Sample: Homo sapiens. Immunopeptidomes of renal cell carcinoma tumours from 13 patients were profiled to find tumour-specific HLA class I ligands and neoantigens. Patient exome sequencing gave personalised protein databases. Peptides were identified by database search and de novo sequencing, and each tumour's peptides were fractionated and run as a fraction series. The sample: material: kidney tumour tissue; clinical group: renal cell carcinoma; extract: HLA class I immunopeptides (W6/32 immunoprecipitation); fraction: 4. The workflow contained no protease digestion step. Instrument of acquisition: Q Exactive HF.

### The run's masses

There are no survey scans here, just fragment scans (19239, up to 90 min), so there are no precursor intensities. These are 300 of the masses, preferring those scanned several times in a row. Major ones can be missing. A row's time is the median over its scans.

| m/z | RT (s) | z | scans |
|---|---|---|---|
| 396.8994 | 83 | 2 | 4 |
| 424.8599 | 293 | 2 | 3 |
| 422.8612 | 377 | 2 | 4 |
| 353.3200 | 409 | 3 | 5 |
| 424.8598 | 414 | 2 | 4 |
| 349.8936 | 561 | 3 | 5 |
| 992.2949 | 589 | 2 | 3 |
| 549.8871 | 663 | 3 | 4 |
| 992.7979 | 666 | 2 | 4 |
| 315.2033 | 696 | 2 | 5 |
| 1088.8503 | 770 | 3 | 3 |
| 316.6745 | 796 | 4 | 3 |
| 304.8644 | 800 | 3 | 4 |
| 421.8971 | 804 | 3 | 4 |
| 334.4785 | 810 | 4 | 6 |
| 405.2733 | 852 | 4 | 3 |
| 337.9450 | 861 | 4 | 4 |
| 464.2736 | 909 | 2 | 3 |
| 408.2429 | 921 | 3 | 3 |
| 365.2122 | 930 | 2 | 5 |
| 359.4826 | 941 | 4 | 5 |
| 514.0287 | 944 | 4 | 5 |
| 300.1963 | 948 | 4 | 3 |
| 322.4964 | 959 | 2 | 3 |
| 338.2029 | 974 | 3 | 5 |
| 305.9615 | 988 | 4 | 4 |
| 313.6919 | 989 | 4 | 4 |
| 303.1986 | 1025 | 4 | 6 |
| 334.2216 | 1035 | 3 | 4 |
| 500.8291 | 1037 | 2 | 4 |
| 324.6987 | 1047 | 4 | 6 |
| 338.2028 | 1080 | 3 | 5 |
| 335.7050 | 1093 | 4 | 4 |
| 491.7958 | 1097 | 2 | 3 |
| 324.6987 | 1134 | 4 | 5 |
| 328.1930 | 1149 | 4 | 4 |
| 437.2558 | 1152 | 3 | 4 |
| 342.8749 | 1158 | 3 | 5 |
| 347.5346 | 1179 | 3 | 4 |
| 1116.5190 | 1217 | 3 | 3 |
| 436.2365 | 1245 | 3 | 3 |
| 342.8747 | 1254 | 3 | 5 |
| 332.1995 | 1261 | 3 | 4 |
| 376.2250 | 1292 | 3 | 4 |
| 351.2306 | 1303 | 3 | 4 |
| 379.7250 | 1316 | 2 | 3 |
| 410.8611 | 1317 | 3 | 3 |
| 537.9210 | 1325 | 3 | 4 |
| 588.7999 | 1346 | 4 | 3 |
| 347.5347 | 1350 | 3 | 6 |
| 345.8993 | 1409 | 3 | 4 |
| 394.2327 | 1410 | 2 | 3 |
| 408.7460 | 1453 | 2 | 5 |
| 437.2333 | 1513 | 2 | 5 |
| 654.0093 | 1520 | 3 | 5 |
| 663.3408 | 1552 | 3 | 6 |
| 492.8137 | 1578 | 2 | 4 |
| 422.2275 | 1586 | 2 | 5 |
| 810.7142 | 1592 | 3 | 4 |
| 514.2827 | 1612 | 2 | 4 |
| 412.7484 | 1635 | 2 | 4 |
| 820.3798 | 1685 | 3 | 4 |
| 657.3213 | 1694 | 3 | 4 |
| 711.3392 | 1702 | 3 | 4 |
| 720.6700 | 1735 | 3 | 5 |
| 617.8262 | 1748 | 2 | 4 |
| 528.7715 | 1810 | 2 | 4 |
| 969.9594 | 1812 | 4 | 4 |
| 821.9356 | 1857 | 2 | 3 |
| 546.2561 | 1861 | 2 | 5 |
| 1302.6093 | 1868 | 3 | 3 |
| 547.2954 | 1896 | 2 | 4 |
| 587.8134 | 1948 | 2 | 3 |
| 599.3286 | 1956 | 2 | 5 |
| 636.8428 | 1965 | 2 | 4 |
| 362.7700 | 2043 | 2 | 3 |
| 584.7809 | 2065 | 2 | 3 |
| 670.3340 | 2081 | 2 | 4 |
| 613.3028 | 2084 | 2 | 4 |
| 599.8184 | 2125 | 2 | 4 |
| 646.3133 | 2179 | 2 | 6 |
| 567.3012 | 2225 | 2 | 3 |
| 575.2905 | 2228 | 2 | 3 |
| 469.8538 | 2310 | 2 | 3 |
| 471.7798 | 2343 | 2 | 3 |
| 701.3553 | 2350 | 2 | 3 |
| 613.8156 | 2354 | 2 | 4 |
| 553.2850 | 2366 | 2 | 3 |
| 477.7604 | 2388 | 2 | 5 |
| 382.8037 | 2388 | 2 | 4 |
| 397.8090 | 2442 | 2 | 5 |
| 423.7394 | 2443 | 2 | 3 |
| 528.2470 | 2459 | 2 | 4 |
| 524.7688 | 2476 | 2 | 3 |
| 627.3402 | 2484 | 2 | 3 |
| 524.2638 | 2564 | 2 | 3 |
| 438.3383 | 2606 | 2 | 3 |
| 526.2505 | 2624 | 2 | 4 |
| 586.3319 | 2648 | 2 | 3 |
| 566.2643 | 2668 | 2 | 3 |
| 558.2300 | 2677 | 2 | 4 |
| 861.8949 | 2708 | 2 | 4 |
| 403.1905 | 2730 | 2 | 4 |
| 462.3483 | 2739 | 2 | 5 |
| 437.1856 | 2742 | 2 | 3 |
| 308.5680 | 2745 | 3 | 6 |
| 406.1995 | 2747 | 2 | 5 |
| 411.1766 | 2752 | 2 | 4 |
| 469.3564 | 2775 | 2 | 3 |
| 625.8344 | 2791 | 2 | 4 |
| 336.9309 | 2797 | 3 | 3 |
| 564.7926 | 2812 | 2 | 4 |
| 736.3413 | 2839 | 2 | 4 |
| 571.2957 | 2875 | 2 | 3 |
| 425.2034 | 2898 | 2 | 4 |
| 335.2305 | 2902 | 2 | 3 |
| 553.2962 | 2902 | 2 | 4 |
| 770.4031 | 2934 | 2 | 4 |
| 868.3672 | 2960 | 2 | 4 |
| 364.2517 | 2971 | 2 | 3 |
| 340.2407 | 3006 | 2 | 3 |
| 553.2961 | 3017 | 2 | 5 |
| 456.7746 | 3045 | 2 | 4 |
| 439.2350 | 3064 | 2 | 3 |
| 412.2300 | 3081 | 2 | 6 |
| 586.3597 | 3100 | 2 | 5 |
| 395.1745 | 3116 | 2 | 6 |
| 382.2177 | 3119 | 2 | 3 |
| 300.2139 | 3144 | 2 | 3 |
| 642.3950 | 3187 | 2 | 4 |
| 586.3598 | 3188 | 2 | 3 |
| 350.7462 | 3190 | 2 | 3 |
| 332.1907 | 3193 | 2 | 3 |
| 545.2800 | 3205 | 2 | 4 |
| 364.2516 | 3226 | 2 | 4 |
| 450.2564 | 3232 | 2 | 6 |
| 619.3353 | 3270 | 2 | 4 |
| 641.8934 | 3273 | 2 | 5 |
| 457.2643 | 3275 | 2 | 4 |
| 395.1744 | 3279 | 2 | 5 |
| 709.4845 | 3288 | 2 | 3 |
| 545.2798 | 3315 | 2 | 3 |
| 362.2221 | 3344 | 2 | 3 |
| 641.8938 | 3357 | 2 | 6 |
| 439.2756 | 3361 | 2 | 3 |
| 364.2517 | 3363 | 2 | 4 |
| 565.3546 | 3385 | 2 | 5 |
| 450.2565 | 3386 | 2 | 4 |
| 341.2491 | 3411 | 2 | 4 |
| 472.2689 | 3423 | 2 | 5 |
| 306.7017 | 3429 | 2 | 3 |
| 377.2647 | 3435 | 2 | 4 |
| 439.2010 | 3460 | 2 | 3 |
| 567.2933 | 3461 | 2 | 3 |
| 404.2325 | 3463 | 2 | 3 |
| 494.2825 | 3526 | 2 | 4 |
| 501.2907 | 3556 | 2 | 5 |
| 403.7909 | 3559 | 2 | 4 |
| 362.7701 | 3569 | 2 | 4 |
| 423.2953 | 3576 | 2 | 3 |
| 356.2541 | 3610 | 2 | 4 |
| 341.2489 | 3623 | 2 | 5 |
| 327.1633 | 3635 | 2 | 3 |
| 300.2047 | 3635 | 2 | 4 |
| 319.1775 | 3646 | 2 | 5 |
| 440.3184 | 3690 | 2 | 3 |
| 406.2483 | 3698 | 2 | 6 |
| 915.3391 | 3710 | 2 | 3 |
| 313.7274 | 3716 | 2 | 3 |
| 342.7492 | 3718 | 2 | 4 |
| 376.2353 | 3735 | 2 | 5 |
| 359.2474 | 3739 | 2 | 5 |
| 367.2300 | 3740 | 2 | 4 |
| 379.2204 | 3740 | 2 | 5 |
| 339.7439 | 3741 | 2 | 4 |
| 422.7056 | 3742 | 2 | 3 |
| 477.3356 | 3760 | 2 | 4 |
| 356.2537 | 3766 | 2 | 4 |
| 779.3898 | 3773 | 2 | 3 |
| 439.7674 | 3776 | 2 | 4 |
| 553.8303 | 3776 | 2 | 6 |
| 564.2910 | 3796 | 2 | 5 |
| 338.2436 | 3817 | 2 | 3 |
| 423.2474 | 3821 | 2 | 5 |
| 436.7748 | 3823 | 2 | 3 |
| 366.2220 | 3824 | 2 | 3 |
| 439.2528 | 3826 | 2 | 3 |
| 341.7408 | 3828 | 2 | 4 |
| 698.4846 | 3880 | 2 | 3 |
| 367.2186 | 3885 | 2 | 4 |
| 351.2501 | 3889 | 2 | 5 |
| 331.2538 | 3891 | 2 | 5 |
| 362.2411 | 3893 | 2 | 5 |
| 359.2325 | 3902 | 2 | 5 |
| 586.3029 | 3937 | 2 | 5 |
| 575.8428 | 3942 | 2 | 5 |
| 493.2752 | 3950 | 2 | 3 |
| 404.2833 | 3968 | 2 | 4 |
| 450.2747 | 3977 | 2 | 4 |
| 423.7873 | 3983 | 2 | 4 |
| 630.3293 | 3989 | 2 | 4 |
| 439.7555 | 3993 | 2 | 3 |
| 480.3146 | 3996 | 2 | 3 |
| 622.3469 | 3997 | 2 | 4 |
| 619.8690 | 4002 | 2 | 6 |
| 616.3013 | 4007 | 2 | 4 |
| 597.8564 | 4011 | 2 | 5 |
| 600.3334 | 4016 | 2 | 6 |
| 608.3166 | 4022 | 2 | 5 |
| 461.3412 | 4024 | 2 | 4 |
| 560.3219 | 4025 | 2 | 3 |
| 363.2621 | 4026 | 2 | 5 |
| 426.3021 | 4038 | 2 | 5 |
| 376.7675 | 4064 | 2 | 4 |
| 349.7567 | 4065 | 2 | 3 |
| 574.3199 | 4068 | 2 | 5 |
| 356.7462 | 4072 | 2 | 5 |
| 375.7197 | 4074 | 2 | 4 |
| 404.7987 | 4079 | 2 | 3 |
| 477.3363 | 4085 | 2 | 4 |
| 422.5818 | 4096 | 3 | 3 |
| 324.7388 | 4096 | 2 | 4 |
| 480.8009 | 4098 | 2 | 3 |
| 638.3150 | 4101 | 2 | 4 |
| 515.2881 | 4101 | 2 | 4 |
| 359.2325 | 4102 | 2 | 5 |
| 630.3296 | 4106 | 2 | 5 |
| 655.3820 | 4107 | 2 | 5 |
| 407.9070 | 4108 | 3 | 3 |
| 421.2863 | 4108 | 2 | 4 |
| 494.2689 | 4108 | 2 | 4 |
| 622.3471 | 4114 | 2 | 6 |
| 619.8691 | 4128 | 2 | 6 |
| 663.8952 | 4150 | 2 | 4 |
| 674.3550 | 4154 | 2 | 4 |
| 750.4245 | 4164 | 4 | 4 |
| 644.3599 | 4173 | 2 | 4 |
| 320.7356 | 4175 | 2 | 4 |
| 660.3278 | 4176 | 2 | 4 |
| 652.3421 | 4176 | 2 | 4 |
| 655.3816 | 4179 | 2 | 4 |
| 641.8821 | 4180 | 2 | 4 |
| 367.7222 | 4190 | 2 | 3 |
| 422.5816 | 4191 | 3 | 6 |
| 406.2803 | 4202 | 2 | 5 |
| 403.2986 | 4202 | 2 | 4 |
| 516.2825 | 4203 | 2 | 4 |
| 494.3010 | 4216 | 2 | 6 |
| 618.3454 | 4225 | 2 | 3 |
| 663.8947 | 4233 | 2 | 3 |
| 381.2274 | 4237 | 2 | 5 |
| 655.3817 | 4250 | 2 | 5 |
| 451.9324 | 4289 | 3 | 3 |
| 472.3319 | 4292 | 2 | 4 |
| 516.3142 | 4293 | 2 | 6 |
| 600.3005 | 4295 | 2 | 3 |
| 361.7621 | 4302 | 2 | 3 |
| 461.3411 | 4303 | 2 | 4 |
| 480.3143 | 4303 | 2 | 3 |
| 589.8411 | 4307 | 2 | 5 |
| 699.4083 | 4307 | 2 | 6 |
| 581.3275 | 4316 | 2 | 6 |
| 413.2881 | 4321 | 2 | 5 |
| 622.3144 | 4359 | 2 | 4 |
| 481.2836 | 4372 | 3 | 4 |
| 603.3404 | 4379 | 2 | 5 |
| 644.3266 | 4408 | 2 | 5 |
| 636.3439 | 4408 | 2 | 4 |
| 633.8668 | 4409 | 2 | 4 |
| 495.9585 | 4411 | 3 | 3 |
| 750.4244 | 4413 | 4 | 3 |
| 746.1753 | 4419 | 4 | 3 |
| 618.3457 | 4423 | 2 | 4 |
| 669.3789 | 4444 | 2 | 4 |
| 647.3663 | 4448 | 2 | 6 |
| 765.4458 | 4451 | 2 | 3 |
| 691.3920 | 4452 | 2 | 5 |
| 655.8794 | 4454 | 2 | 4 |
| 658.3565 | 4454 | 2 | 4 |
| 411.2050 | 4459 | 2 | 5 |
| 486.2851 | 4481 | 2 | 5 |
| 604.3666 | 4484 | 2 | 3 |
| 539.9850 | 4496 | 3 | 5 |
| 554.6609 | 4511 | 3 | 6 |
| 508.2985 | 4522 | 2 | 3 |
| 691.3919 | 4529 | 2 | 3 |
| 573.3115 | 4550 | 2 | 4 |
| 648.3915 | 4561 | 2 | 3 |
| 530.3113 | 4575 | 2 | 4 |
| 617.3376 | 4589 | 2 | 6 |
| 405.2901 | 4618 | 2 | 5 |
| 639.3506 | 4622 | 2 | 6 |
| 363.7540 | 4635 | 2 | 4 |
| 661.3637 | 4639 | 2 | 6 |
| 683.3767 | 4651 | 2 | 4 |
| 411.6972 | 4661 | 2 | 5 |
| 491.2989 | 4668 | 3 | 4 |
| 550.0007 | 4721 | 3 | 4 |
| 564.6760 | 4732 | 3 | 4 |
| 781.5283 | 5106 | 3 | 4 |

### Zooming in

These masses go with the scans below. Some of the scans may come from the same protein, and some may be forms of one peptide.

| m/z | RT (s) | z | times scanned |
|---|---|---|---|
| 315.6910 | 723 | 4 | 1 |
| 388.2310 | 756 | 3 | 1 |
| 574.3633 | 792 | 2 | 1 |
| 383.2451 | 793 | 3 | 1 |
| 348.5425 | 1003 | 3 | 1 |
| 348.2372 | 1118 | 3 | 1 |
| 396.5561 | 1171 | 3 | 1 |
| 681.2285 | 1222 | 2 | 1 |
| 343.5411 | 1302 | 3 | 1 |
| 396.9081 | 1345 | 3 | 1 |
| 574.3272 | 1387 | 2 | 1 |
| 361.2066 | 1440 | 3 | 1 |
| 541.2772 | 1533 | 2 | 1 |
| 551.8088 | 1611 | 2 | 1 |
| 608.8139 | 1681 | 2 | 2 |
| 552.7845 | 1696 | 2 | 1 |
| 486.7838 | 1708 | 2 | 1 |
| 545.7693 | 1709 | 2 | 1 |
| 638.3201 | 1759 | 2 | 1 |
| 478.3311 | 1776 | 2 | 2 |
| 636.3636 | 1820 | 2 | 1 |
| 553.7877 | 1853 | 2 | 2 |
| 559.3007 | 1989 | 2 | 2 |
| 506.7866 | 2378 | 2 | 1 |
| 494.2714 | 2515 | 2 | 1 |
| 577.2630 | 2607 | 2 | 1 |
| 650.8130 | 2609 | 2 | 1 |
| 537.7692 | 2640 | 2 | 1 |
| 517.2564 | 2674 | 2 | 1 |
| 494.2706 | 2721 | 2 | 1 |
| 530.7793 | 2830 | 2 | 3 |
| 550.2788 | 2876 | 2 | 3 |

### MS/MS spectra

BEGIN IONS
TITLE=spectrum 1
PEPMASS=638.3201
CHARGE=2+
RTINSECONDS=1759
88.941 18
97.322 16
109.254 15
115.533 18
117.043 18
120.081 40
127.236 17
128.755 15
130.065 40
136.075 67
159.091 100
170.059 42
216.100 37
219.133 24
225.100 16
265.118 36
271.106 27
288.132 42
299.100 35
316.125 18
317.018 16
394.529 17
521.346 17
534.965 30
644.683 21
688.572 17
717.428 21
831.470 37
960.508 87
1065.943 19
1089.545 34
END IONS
Shortlist:
  WEENASRALSL [confident]
Protein: Midasin (MDN1, Q9NU22)
Peak assignments: 159.091 = Imm-W, 219.133 = y2, 288.132 = a2, 316.125 = b2, 717.428 = y7, 831.470 = y8, 960.508 = y9, 1089.545 = y10

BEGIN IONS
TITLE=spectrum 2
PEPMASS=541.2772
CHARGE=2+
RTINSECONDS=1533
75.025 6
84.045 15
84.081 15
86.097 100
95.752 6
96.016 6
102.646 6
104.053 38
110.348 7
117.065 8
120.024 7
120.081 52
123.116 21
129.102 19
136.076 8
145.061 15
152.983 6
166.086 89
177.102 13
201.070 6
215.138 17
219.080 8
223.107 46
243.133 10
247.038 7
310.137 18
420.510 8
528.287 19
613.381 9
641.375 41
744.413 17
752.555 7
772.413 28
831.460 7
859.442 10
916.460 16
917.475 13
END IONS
Shortlist:
  ARNSVLMSGF [confident]
Protein: AMP deaminase 2 (AMPD2, Q01433)
Peak assignments: 86.097 = Imm-L/I, 104.053 = Imm-M, 117.065 = SG-28 internal, 120.081 = Imm-F, 145.061 = SG internal, 166.086 = y1, 201.070 = MS-18 internal, 219.080 = MS internal, 223.107 = y2, 310.137 = y3, 528.287 = b5, 641.375 = b6, 744.413 = a7, 772.413 = b7, 859.442 = b8, 916.460 = b9

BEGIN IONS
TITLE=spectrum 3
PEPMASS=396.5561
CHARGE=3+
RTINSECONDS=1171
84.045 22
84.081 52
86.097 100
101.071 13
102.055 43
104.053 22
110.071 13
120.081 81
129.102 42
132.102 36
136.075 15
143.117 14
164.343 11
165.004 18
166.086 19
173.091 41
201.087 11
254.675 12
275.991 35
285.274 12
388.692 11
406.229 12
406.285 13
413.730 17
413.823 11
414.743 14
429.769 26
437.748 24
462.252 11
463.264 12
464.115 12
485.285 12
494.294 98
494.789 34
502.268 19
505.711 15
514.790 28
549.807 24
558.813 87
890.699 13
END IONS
Shortlist:
  AEERALRVML [confident]
Protein: Programmed cell death protein 7 (PDCD7, Q8N8D1)
Peak assignments: 84.045 = Imm-E-18, 86.097 = Imm-L/I, 102.055 = Imm-E, 104.053 = Imm-M, 132.102 = y1, 173.091 = a2, 201.087 = b2, 413.730 = b7^2+, 429.769 = y7^2+, 463.264 = b8^2+, 485.285 = y8-18^2+, 494.294 = y8^2+, 549.807 = y9-18^2+, 558.813 = y9^2+

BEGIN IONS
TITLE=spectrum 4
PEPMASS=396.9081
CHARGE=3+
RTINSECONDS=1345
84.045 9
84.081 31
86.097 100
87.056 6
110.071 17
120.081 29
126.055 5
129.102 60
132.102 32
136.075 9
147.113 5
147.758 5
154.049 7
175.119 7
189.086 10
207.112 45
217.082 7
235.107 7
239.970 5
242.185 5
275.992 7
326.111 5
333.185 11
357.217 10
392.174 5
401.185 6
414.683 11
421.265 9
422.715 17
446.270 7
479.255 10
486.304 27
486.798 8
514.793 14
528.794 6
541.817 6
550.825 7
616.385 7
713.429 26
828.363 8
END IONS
Shortlist:
  SFLKPGILTGR [confident]
Protein: Antiviral innate immune response receptor RIG-I (RIGI, O95786)
Peak assignments: 84.081 = Imm-K-17, 86.097 = Imm-L/I, 120.081 = Imm-F, 175.119 = y1, 207.112 = a2, 235.107 = b2, 242.185 = LK internal, 333.185 = y3, 357.217 = y7^2+, 421.265 = y8^2+, 446.270 = y4, 486.304 = FLKP internal, 713.429 = y7

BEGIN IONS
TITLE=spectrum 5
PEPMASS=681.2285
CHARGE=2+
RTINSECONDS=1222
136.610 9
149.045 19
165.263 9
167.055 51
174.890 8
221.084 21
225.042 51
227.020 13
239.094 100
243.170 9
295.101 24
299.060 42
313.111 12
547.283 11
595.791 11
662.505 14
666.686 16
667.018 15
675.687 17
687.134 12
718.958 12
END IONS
Shortlist: unknown

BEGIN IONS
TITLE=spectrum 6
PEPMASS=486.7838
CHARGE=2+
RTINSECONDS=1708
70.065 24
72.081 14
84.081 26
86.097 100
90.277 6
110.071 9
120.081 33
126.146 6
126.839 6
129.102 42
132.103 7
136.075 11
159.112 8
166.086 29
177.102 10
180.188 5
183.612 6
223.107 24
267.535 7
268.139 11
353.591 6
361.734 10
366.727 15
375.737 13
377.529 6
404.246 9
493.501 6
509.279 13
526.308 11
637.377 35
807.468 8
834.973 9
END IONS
Shortlist:
  (-17.03)-QRLGAKLGF [confident]
Protein: V-type proton ATPase 116 kDa subunit a 2 (ATP6V0A2, Q9Y487)
Peak assignments: 84.081 = Imm-K-17, 86.097 = Imm-L/I, 120.081 = Imm-F, 166.086 = y1, 223.107 = y2, 268.139 = b2, 366.727 = b7-18^2+, 375.737 = b7^2+, 404.246 = b8^2+, 509.279 = b5, 637.377 = b6, 807.468 = b8

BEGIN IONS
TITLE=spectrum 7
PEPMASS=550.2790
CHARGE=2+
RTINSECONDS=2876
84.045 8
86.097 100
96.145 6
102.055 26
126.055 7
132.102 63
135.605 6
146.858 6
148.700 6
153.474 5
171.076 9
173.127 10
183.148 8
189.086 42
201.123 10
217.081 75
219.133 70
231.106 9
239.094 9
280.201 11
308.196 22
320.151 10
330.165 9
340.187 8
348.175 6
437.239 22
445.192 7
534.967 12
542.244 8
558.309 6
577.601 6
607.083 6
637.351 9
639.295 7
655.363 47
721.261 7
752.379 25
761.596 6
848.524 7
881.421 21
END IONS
Shortlist:
  SELDPPIESL [confident]
Protein: Ras and Rab interactor 2 (RIN2, Q8WYP3)
Peak assignments: 84.045 = Imm-E-18, 86.097 = Imm-L/I, 102.055 = Imm-E, 132.102 = y1, 189.086 = a2, 201.123 = y2-18, 217.081 = b2, 219.133 = y2, 308.196 = PPI internal, 330.165 = b3, 340.187 = PIE internal, 348.175 = y3, 437.239 = PPIE internal, 445.192 = b4, 542.244 = b5, 558.309 = y5, 637.351 = y6-18, 639.295 = b6, 655.363 = y6, 752.379 = b7, 881.421 = b8

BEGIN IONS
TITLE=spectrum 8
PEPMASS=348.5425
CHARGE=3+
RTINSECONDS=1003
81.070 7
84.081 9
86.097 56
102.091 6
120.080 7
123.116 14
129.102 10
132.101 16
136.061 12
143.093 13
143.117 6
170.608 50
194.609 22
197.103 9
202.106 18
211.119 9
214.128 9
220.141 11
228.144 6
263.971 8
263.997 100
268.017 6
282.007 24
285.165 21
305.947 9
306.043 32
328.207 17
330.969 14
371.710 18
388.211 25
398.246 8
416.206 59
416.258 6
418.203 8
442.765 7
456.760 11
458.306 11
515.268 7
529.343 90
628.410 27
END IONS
Shortlist:
  GRAMVARLGL [confident]
Protein: Signal transducer CD24 (CD24, P25063)
Peak assignments: 86.097 = Imm-L/I, 132.101 = y1, 197.103 = b2-17, 214.128 = b2, 228.144 = RA internal, 285.165 = b3, 371.710 = b7^2+, 388.211 = a4, 398.246 = ARLG internal, 416.206 = b4, 456.760 = b9^2+, 458.306 = y4, 515.268 = b5, 529.343 = y5, 628.410 = y6

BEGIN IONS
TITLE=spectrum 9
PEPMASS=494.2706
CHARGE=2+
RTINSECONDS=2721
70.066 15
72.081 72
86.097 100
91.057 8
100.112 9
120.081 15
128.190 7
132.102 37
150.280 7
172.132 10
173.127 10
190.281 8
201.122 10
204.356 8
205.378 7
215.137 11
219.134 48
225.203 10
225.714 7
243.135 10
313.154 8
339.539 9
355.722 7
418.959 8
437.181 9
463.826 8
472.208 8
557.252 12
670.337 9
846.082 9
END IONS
Shortlist:
  LEANEIVSL [probable]
  ITTPQEVSL [unlikely]
Another sequence also explains some of the peaks.
Protein: Exocyst complex component 3 (EXOC3, O60645)
Peak assignments for the first candidate: 72.081 = Imm-V, 86.097 = Imm-L/I, 132.102 = y1, 201.122 = y2-18, 215.137 = a2, 219.134 = y2, 243.135 = b2, 557.252 = b5, 670.337 = b6

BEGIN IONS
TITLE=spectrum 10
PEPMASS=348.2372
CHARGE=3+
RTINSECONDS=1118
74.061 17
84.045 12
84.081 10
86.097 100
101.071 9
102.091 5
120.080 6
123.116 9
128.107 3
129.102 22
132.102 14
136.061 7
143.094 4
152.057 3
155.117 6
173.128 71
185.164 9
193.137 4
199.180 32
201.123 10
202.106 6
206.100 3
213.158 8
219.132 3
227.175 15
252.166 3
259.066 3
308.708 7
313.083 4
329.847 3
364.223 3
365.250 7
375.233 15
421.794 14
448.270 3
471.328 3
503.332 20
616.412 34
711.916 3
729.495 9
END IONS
Shortlist:
  TVLIIKSLR [confident]
Protein: HLA class II histocompatibility antigen, DP alpha 1 chain (HLA-DPA1, P20036)
Peak assignments: 74.061 = a1, 84.081 = Imm-K-17, 86.097 = Imm-L/I, 173.128 = a2, 185.164 = VL-28 internal, 199.180 = LI-28 internal, 201.123 = b2, 213.158 = VL internal, 227.175 = LI internal, 252.166 = y4^2+, 308.708 = y5^2+, 365.250 = y6^2+, 375.233 = y3, 421.794 = y7^2+, 471.328 = y8^2+, 503.332 = y4, 616.412 = y5, 729.495 = y6

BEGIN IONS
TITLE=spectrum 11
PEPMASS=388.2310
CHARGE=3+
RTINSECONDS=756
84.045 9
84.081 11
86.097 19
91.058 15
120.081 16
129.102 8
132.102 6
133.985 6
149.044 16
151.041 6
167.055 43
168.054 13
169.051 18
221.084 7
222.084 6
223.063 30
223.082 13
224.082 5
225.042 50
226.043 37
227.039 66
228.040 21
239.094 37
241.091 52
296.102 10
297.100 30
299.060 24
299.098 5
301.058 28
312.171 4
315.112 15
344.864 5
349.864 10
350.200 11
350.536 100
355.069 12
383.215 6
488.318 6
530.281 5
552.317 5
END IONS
Shortlist:
  RRSFQSLRL [probable]
Protein: Phosphatidylinositol-3,5-bisphosphate 3-phosphatase MTMR3 (MTMR3, Q13615)
Peak assignments: 84.045 = Imm-Q-17, 86.097 = Imm-L/I, 120.081 = Imm-F, 132.102 = y1, 383.215 = b3-17, 488.318 = y4, 530.281 = b4-17

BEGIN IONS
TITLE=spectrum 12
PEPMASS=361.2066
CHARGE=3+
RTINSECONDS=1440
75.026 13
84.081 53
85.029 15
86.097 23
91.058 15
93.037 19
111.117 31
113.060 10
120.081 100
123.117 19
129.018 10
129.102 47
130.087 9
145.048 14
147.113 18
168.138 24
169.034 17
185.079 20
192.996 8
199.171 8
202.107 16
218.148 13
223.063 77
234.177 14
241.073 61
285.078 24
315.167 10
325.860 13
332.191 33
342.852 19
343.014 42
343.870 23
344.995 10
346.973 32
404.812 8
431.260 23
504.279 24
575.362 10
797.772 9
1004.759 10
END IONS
Shortlist:
  KLFDFVNAK [confident]
Protein: FACT complex subunit SSRP1 (SSRP1, Q08945)
Peak assignments: 84.081 = Imm-K-17, 86.097 = Imm-L/I, 120.081 = Imm-F, 129.102 = y1-18, 130.087 = y1-17, 147.113 = y1, 218.148 = y2, 315.167 = y3-17, 332.191 = y3, 431.260 = y4, 504.279 = b4

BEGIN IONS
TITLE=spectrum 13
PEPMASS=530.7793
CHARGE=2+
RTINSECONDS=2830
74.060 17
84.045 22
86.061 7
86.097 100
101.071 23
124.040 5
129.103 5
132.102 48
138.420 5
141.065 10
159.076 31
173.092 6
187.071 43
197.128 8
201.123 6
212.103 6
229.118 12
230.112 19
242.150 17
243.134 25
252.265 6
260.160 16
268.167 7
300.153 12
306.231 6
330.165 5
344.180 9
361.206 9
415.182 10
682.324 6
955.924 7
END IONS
Shortlist:
  GELDLTATQL [confident]
Protein: Transcription factor Sp1 (SP1, P08047)
Peak assignments: 74.060 = Imm-T, 84.045 = Imm-E-18, 86.097 = Imm-L/I, 101.071 = Imm-Q, 132.102 = y1, 159.076 = a2, 173.092 = TA internal, 187.071 = b2, 201.123 = LD-28 internal, 212.103 = TQ-18 internal, 229.118 = LD internal, 230.112 = TQ internal, 242.150 = y2-18, 243.134 = y2-17, 260.160 = y2, 300.153 = b3, 330.165 = DLT internal, 344.180 = y3-17, 361.206 = y3, 415.182 = b4

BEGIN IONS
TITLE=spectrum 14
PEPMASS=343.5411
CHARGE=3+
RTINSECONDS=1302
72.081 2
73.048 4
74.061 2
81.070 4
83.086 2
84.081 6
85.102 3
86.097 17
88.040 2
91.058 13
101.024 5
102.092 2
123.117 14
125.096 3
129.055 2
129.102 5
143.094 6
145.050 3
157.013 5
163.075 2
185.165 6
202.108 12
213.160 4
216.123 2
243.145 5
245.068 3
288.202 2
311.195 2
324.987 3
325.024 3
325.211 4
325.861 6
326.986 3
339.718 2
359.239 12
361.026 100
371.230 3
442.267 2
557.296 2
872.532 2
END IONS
Shortlist:
  KELADLARL [probable]
Protein: Trinucleotide repeat-containing gene 18 protein (TNRC18, O15417)
Peak assignments: 84.081 = Imm-K-17, 86.097 = Imm-L/I, 88.040 = Imm-D, 288.202 = y2, 359.239 = y3, 371.230 = b3, 442.267 = b4, 557.296 = b5

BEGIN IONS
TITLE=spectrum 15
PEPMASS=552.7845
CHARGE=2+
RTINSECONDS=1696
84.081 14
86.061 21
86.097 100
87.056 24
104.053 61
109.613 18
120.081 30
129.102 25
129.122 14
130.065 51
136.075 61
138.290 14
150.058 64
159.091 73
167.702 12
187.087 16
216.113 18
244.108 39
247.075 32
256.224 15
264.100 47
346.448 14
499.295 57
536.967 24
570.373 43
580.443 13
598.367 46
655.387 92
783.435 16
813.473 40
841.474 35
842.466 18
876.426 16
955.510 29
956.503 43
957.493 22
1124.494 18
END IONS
Shortlist:
  RTLQVGWNM [confident]
Protein: C-type lectin domain family 18 member A (CLEC18A, A5D8T8) (or a close relative)
Peak assignments: 86.097 = Imm-L/I, 87.056 = Imm-N, 104.053 = Imm-M, 150.058 = y1, 159.091 = Imm-W, 216.113 = GW-28 internal, 244.108 = GW internal, 247.075 = y2-17, 264.100 = y2, 499.295 = b4, 570.373 = a5, 598.367 = b5, 655.387 = b6, 813.473 = a7, 841.474 = b7, 955.510 = b8

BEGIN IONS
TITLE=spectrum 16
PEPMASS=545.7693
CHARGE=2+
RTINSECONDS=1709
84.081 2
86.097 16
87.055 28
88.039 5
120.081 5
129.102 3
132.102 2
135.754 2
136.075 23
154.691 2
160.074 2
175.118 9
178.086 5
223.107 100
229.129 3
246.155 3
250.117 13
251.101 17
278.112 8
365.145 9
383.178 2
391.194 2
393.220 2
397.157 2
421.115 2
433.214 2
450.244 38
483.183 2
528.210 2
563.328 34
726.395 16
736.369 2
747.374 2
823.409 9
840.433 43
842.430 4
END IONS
Shortlist:
  SYNYLGFAR [confident]
Protein: Serine palmitoyltransferase 2 (SPTLC2, O15270)
Peak assignments: 86.097 = Imm-L/I, 87.055 = Imm-N, 120.081 = Imm-F, 136.075 = Imm-Y, 175.118 = y1, 223.107 = a2, 229.129 = y2-17, 246.155 = y2, 250.117 = YN-28 internal, 251.101 = b2, 278.112 = YN internal, 365.145 = b3, 391.194 = NYL internal, 393.220 = y3, 433.214 = y4-17, 450.244 = y4, 528.210 = b4, 563.328 = y5, 726.395 = y6, 823.409 = y7-17, 840.433 = y7

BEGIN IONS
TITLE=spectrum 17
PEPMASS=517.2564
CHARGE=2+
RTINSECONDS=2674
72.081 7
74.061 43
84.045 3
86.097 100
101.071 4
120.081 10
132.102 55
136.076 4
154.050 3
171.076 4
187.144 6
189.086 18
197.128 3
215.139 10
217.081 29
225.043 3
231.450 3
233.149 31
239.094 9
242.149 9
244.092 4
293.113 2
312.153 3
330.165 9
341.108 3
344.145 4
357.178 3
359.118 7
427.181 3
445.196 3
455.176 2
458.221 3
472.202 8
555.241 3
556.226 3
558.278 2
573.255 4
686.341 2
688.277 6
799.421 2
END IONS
Shortlist:
  SELQDDLTL [confident]
Protein: Rho GTPase-activating protein 1 (ARHGAP1, Q07960)
Peak assignments: 74.061 = Imm-T, 84.045 = Imm-E-18, 86.097 = Imm-L/I, 101.071 = Imm-Q, 132.102 = y1, 189.086 = a2, 215.139 = y2-18, 217.081 = b2, 233.149 = y2, 242.149 = LQ internal, 244.092 = QD internal, 312.153 = b3-18, 330.165 = b3, 344.145 = DDL internal, 357.178 = LQD internal, 359.118 = QDD internal, 458.221 = b4, 472.202 = LQDD internal, 555.241 = b5-18, 556.226 = b5-17, 558.278 = y5-18, 573.255 = b5, 686.341 = y6-18, 688.277 = b6, 799.421 = y7-18

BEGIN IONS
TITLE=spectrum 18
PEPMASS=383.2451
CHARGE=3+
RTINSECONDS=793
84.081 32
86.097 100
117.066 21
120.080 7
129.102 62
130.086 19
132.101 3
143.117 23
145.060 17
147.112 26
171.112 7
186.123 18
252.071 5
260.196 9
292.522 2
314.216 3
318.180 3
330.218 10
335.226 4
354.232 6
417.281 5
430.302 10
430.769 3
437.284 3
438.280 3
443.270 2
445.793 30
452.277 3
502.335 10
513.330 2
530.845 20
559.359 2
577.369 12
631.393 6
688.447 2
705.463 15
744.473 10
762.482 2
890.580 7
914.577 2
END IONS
Shortlist:
  SGIGKKFGLLK [confident]
Protein: Adipogenesis regulatory factor (ADIRF, Q15847)
Peak assignments: 84.081 = Imm-K-17, 86.097 = Imm-L/I, 117.066 = a2, 120.080 = Imm-F, 129.102 = y1-18, 130.086 = y1-17, 143.117 = GI-28 internal, 145.060 = b2, 147.112 = y1, 171.112 = GI internal, 186.123 = GK internal, 260.196 = y2, 314.216 = GKK internal, 318.180 = FGL internal, 335.226 = y9^3+, 354.232 = y10^3+, 417.281 = y7^2+, 430.302 = y4, 437.284 = y8-17^2+, 445.793 = y8^2+, 502.335 = y9^2+, 530.845 = y10^2+, 577.369 = y5, 705.463 = y6, 890.580 = y8

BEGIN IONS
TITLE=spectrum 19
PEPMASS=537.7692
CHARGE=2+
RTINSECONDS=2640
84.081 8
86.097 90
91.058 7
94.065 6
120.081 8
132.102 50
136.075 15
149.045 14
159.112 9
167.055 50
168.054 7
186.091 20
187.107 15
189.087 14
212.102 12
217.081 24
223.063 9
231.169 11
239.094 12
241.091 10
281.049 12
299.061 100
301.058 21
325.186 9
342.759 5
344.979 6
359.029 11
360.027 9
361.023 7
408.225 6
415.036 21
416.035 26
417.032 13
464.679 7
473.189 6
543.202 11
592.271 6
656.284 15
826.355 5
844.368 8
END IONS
Shortlist:
  SEDPNLTSVL [confident]
Protein: Ubiquitin-conjugating enzyme E2 Q2 (UBE2Q2, Q8WVN8)
Peak assignments: 86.097 = Imm-L/I, 132.102 = y1, 189.087 = a2, 217.081 = b2, 231.169 = y2, 325.186 = PNL internal, 543.202 = b5, 656.284 = b6, 826.355 = b8-18, 844.368 = b8

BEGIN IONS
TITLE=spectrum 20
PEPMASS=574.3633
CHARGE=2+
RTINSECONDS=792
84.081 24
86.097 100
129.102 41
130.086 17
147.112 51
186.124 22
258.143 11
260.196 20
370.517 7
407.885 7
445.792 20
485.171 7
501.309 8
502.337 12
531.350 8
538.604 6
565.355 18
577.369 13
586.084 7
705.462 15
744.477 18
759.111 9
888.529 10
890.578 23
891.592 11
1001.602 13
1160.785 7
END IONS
The same neutral mass as scan 18, at another charge and at about the same time. Shared peaks include scan 18's y1, y2, y5, y6, y8, y8^2+ and y9^2+.
Shortlist:
  SGIGKKFGLLK [confident]
Protein: Adipogenesis regulatory factor (ADIRF, Q15847)
Peak assignments: 84.081 = Imm-K-17, 86.097 = Imm-L/I, 129.102 = y1-18, 130.086 = y1-17, 147.112 = y1, 186.124 = GK internal, 258.143 = b3, 260.196 = y2, 445.792 = y8^2+, 501.309 = b10^2+, 502.337 = y9^2+, 565.355 = parent-18^2+, 577.369 = y5, 705.462 = y6, 888.529 = b9, 890.578 = y8, 1001.602 = b10

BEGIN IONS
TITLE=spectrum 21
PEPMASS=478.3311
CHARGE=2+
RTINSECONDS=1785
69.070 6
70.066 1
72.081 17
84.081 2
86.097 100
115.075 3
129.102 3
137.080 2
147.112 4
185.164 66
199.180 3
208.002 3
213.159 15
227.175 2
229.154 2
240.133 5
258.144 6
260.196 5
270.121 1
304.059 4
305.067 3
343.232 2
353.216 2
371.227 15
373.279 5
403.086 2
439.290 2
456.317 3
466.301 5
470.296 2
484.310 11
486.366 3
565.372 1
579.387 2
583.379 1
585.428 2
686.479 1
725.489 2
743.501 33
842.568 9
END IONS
Shortlist:
  IVGTVLIIK [confident]
Protein: HLA class II histocompatibility antigen, DP alpha 1 chain (HLA-DPA1, P20036)
Peak assignments: 72.081 = Imm-V, 84.081 = Imm-K-17, 86.097 = Imm-L/I, 129.102 = y1-18, 147.112 = y1, 185.164 = a2, 199.180 = LI-28 internal, 213.159 = b2, 227.175 = LI internal, 240.133 = VGT-18 internal, 258.144 = VGT internal, 260.196 = y2, 343.232 = a4, 353.216 = b4-18, 371.227 = b4, 373.279 = y3, 470.296 = b5, 486.366 = y4, 565.372 = b6-18, 583.379 = b6, 585.428 = y5, 686.479 = y6, 725.489 = y7-18, 743.501 = y7, 842.568 = y8

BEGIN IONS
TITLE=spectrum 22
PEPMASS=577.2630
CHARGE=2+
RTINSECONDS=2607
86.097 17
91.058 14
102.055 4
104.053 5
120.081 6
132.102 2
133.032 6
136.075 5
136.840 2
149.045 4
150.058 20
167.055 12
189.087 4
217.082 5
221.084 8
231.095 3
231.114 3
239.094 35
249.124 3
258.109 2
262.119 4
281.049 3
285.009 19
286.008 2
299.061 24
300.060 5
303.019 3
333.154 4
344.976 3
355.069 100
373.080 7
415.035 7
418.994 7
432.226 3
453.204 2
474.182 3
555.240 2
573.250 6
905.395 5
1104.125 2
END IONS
Shortlist:
  SEEQVFNAVM [confident]
Protein: Kelch-like protein 20 (KLHL20, Q9Y2M5)
Peak assignments: 102.055 = Imm-E, 104.053 = Imm-M, 120.081 = Imm-F, 150.058 = y1, 189.087 = a2, 217.082 = b2, 231.114 = y2-18, 249.124 = y2, 474.182 = b4, 555.240 = b5-18, 573.250 = b5, 905.395 = b8

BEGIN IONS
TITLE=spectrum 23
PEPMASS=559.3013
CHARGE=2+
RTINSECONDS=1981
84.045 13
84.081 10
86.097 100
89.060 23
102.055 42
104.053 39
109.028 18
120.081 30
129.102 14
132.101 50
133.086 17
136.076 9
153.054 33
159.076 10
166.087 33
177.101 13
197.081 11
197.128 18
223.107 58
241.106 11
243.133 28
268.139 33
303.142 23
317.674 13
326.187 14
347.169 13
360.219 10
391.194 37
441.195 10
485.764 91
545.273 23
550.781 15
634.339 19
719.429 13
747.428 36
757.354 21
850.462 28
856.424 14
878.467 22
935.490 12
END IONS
Shortlist:
  (-17.03)-QRINRIMGF [confident]
Protein: Guided entry of tail-anchored proteins factor CAMLG (CAMLG, P49069)
Peak assignments: 84.045 = a1, 86.097 = Imm-L/I, 104.053 = Imm-M, 120.081 = Imm-F, 166.087 = y1, 223.107 = y2, 268.139 = b2, 317.674 = b5-17^2+, 326.187 = b5^2+, 550.781 = parent-17^2+, 634.339 = b5-17, 747.428 = b6-17, 850.462 = y7, 878.467 = b7-17, 935.490 = b8-17

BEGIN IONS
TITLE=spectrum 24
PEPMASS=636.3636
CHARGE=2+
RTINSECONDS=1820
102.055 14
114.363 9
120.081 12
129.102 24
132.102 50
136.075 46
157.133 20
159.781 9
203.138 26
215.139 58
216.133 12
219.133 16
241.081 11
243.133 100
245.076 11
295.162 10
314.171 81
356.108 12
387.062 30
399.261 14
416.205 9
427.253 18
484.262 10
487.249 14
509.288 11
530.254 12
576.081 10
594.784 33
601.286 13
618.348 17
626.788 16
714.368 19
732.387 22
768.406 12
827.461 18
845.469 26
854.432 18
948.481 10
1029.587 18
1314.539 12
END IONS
Shortlist:
  LEALLNSKEAAL [confident]
Protein: Prelamin-A/C (LMNA, P02545)
Peak assignments: 102.055 = Imm-E, 132.102 = y1, 203.138 = y2, 215.139 = a2, 216.133 = SK internal, 243.133 = b2, 314.171 = b3, 399.261 = a4, 427.253 = b4, 618.348 = y6, 732.387 = y7, 827.461 = y8-18, 845.469 = y8, 1029.587 = y10

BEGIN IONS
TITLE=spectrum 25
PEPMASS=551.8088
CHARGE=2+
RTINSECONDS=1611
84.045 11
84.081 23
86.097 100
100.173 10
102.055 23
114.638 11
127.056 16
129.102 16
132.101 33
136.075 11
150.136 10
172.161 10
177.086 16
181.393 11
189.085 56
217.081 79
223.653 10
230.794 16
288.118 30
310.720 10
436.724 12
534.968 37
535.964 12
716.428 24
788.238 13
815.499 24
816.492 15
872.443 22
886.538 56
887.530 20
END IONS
Shortlist:
  SEAVERLSVL [confident]
Protein: UBX domain-containing protein 6 (UBXN6, Q9BZV1)
Peak assignments: 84.045 = Imm-E-18, 86.097 = Imm-L/I, 102.055 = Imm-E, 132.101 = y1, 189.085 = a2, 217.081 = b2, 288.118 = b3, 436.724 = b8^2+, 716.428 = y6, 815.499 = y7, 872.443 = b8, 886.538 = y8

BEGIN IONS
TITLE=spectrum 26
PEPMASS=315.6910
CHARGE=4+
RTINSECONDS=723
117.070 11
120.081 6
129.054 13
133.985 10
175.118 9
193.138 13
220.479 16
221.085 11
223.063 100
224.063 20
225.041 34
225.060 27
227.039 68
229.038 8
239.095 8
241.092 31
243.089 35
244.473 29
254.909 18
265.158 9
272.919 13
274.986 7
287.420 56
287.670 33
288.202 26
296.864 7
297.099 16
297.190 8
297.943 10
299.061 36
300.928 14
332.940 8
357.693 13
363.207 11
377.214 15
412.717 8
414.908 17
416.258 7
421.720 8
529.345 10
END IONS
Shortlist:
  RRFRDQIRL [probable]
Protein: Basement membrane-specific heparan sulfate proteoglycan core protein (HSPG2, P98160)
Peak assignments: 120.081 = Imm-F, 244.473 = b5^3+, 288.202 = y2, 357.693 = b5-17^2+, 421.720 = b6-17^2+, 529.345 = y4

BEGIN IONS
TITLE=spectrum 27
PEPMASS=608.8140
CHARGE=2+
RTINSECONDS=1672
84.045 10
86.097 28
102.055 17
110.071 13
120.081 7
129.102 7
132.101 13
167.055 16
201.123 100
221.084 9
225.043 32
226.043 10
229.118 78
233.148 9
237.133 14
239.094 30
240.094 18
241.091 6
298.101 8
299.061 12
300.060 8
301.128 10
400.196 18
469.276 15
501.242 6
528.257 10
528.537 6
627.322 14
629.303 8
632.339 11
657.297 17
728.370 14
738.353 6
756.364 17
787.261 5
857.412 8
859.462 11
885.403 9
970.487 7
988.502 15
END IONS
Shortlist:
  VEEGAVYHVTL [confident]
Protein: Ral guanine nucleotide dissociation stimulator-like 1 (RGL1, Q9NZL6)
Peak assignments: 84.045 = Imm-E-18, 86.097 = Imm-L/I, 102.055 = Imm-E, 110.071 = Imm-H, 132.101 = y1, 201.123 = a2, 229.118 = b2, 233.148 = y2, 237.133 = HV internal, 301.128 = YH internal, 400.196 = VYH internal, 469.276 = y4, 501.242 = YHVT internal, 632.339 = y5, 857.412 = a8, 859.462 = y8, 885.403 = b8, 970.487 = y9-18, 988.502 = y9

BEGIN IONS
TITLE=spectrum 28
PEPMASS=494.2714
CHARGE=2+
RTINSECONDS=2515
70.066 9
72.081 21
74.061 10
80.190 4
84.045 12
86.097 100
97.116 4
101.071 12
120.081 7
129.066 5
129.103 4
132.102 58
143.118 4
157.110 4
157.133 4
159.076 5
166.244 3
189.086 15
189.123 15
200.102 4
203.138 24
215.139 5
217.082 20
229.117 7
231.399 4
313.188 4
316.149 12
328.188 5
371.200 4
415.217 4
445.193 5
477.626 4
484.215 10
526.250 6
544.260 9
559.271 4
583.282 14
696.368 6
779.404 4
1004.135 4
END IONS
Shortlist:
  SEVVEIQAL [confident]
Protein: HSPB1-associated protein 1 (HSPBAP1, Q96EW2)
Peak assignments: 72.081 = Imm-V, 84.045 = Imm-E-18, 86.097 = Imm-L/I, 101.071 = Imm-Q, 132.102 = y1, 189.086 = a2, 200.102 = QA internal, 203.138 = y2, 217.082 = b2, 229.117 = EV internal, 313.188 = y3-18, 316.149 = b3, 328.188 = EVV internal, 415.217 = b4, 526.250 = b5-18, 544.260 = b5

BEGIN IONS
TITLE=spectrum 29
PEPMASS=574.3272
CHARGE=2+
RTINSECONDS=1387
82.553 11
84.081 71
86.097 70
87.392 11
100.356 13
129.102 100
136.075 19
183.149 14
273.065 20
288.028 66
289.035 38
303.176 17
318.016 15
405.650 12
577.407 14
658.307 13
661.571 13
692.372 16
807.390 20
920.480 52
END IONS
Shortlist:
  KVLDIFEQR [confident]
Protein: Rho guanine nucleotide exchange factor 40 (ARHGEF40, Q8TER5)
Peak assignments: 84.081 = Imm-K-17, 86.097 = Imm-L/I, 303.176 = y2, 692.372 = y5, 807.390 = y6, 920.480 = y7

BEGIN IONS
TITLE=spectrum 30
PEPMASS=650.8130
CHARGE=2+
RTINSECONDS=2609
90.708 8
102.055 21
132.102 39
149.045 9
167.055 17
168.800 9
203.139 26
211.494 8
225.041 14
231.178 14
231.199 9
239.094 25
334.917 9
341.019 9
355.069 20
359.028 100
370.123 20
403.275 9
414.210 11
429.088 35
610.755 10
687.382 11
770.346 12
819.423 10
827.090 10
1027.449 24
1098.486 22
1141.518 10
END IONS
Shortlist:
  (-17.03)-QEELMRQEAAL [confident]
Protein: WW domain-containing transcription regulator protein 1 (WWTR1, Q9GZV5)
Peak assignments: 102.055 = Imm-E, 132.102 = y1, 203.139 = y2, 370.123 = b3, 414.210 = RQE internal, 687.382 = y6, 770.346 = b6, 1027.449 = b8, 1098.486 = b9

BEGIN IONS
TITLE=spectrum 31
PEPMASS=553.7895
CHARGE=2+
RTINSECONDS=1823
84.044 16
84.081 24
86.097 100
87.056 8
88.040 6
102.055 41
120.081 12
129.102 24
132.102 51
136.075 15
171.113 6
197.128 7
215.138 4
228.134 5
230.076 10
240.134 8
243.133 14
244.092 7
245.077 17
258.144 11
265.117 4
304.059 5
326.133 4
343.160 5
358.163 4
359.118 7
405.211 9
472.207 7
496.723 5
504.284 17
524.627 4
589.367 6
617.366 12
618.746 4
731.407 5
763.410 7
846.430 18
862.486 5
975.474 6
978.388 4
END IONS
Shortlist:
  KEFVLNDEL [confident]
Protein: Flavin-containing monooxygenase 1 (FMO1, Q01740)
Peak assignments: 84.044 = Imm-E-18, 84.081 = Imm-K-17, 86.097 = Imm-L/I, 87.056 = Imm-N, 88.040 = Imm-D, 102.055 = Imm-E, 120.081 = Imm-F, 132.102 = y1, 228.134 = LN internal, 230.076 = ND internal, 240.134 = b2-18, 243.133 = y2-18, 245.077 = DE internal, 258.144 = b2, 343.160 = LND internal, 358.163 = y3-18, 359.118 = NDE internal, 405.211 = b3, 472.207 = y4-18, 504.284 = b4, 589.367 = a5, 617.366 = b5, 731.407 = b6, 846.430 = b7, 975.474 = b8

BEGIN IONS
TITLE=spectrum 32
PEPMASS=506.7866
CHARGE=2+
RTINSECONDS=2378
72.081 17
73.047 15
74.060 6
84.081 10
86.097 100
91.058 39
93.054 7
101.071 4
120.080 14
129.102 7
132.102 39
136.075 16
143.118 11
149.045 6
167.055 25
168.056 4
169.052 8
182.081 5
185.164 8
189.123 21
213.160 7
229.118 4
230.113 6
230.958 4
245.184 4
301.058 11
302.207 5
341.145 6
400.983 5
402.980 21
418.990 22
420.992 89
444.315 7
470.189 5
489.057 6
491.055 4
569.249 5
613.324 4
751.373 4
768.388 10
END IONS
Shortlist:
  (-17.03)-QETQVKALL [probable]
Protein: GTPase IMAP family member 8 (GIMAP8, Q8ND71)
Peak assignments: 72.081 = Imm-V, 74.060 = Imm-T, 84.081 = Imm-K-17, 86.097 = Imm-L/I, 101.071 = Imm-Q, 132.102 = y1, 245.184 = y2, 444.315 = y4, 470.189 = b4, 569.249 = b5, 751.373 = b7-17, 768.388 = b7

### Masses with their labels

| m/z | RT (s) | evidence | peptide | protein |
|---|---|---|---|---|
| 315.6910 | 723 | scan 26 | RRFRDQIRL | HSPG2 |
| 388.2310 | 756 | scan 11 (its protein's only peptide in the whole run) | RRSFQSLRL | MTMR3 (rests on one peptide) |
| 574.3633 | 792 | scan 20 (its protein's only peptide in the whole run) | SGIGKKFGLLK | ADIRF (rests on one peptide) |
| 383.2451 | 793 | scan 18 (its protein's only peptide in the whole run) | SGIGKKFGLLK | ADIRF (rests on one peptide) |
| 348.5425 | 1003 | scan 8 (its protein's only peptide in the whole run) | GRAMVARLGL | CD24 (rests on one peptide) |
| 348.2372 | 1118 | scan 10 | TVLIIKSLR | HLA-DPA1 |
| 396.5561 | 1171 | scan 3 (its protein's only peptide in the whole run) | AEERALRVML | PDCD7 (rests on one peptide) |
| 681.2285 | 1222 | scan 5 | unknown | - |
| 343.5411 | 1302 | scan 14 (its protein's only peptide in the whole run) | KELADLARL | TNRC18 (rests on one peptide) |
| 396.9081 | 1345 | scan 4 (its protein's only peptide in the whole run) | SFLKPGILTGR | RIGI (rests on one peptide) |
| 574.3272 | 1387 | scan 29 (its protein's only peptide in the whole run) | KVLDIFEQR | ARHGEF40 (rests on one peptide) |
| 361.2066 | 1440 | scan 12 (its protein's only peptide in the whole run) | KLFDFVNAK | SSRP1 (rests on one peptide) |
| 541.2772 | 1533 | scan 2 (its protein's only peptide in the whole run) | ARNSVLMSGF | AMPD2 (rests on one peptide) |
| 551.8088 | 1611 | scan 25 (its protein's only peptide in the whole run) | SEAVERLSVL | UBXN6 (rests on one peptide) |
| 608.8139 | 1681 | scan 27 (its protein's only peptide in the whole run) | VEEGAVYHVTL | RGL1 (rests on one peptide) |
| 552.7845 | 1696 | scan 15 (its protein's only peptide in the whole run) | RTLQVGWNM | CLEC18A (or a close relative) (rests on one peptide) |
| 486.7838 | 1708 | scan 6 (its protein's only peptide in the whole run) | (-17.03)-QRLGAKLGF | ATP6V0A2 (rests on one peptide) |
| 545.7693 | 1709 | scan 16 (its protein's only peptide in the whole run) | SYNYLGFAR | SPTLC2 (rests on one peptide) |
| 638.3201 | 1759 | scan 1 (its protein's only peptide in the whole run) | WEENASRALSL | MDN1 (rests on one peptide) |
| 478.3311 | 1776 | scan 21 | IVGTVLIIK | HLA-DPA1 |
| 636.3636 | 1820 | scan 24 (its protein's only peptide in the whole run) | LEALLNSKEAAL | LMNA (rests on one peptide) |
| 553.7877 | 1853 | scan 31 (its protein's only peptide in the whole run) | KEFVLNDEL | FMO1 (rests on one peptide) |
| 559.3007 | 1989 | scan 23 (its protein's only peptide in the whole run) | (-17.03)-QRINRIMGF | CAMLG (rests on one peptide) |
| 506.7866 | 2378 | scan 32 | (-17.03)-QETQVKALL | GIMAP8 |
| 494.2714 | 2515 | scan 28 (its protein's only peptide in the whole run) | SEVVEIQAL | HSPBAP1 (rests on one peptide) |
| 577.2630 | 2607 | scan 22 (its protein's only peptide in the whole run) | SEEQVFNAVM | KLHL20 (rests on one peptide) |
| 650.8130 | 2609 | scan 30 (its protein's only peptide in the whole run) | (-17.03)-QEELMRQEAAL | WWTR1 (rests on one peptide) |
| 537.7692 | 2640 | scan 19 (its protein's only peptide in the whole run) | SEDPNLTSVL | UBE2Q2 (rests on one peptide) |
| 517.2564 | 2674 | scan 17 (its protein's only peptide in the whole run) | SELQDDLTL | ARHGAP1 (rests on one peptide) |
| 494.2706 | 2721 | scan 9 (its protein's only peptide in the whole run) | LEANEIVSL | EXOC3 (rests on one peptide) |
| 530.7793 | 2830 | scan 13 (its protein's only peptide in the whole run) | GELDLTATQL | SP1 (rests on one peptide) |
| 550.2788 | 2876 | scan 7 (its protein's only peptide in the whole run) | SELDPPIESL | RIN2 (rests on one peptide) |

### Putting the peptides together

- Scans 10 and 21: 2 peptides of HLA class II histocompatibility antigen, DP alpha 1 chain (HLA-DPA1, P20036). These scans cover residues 238-249 of its 260 residues.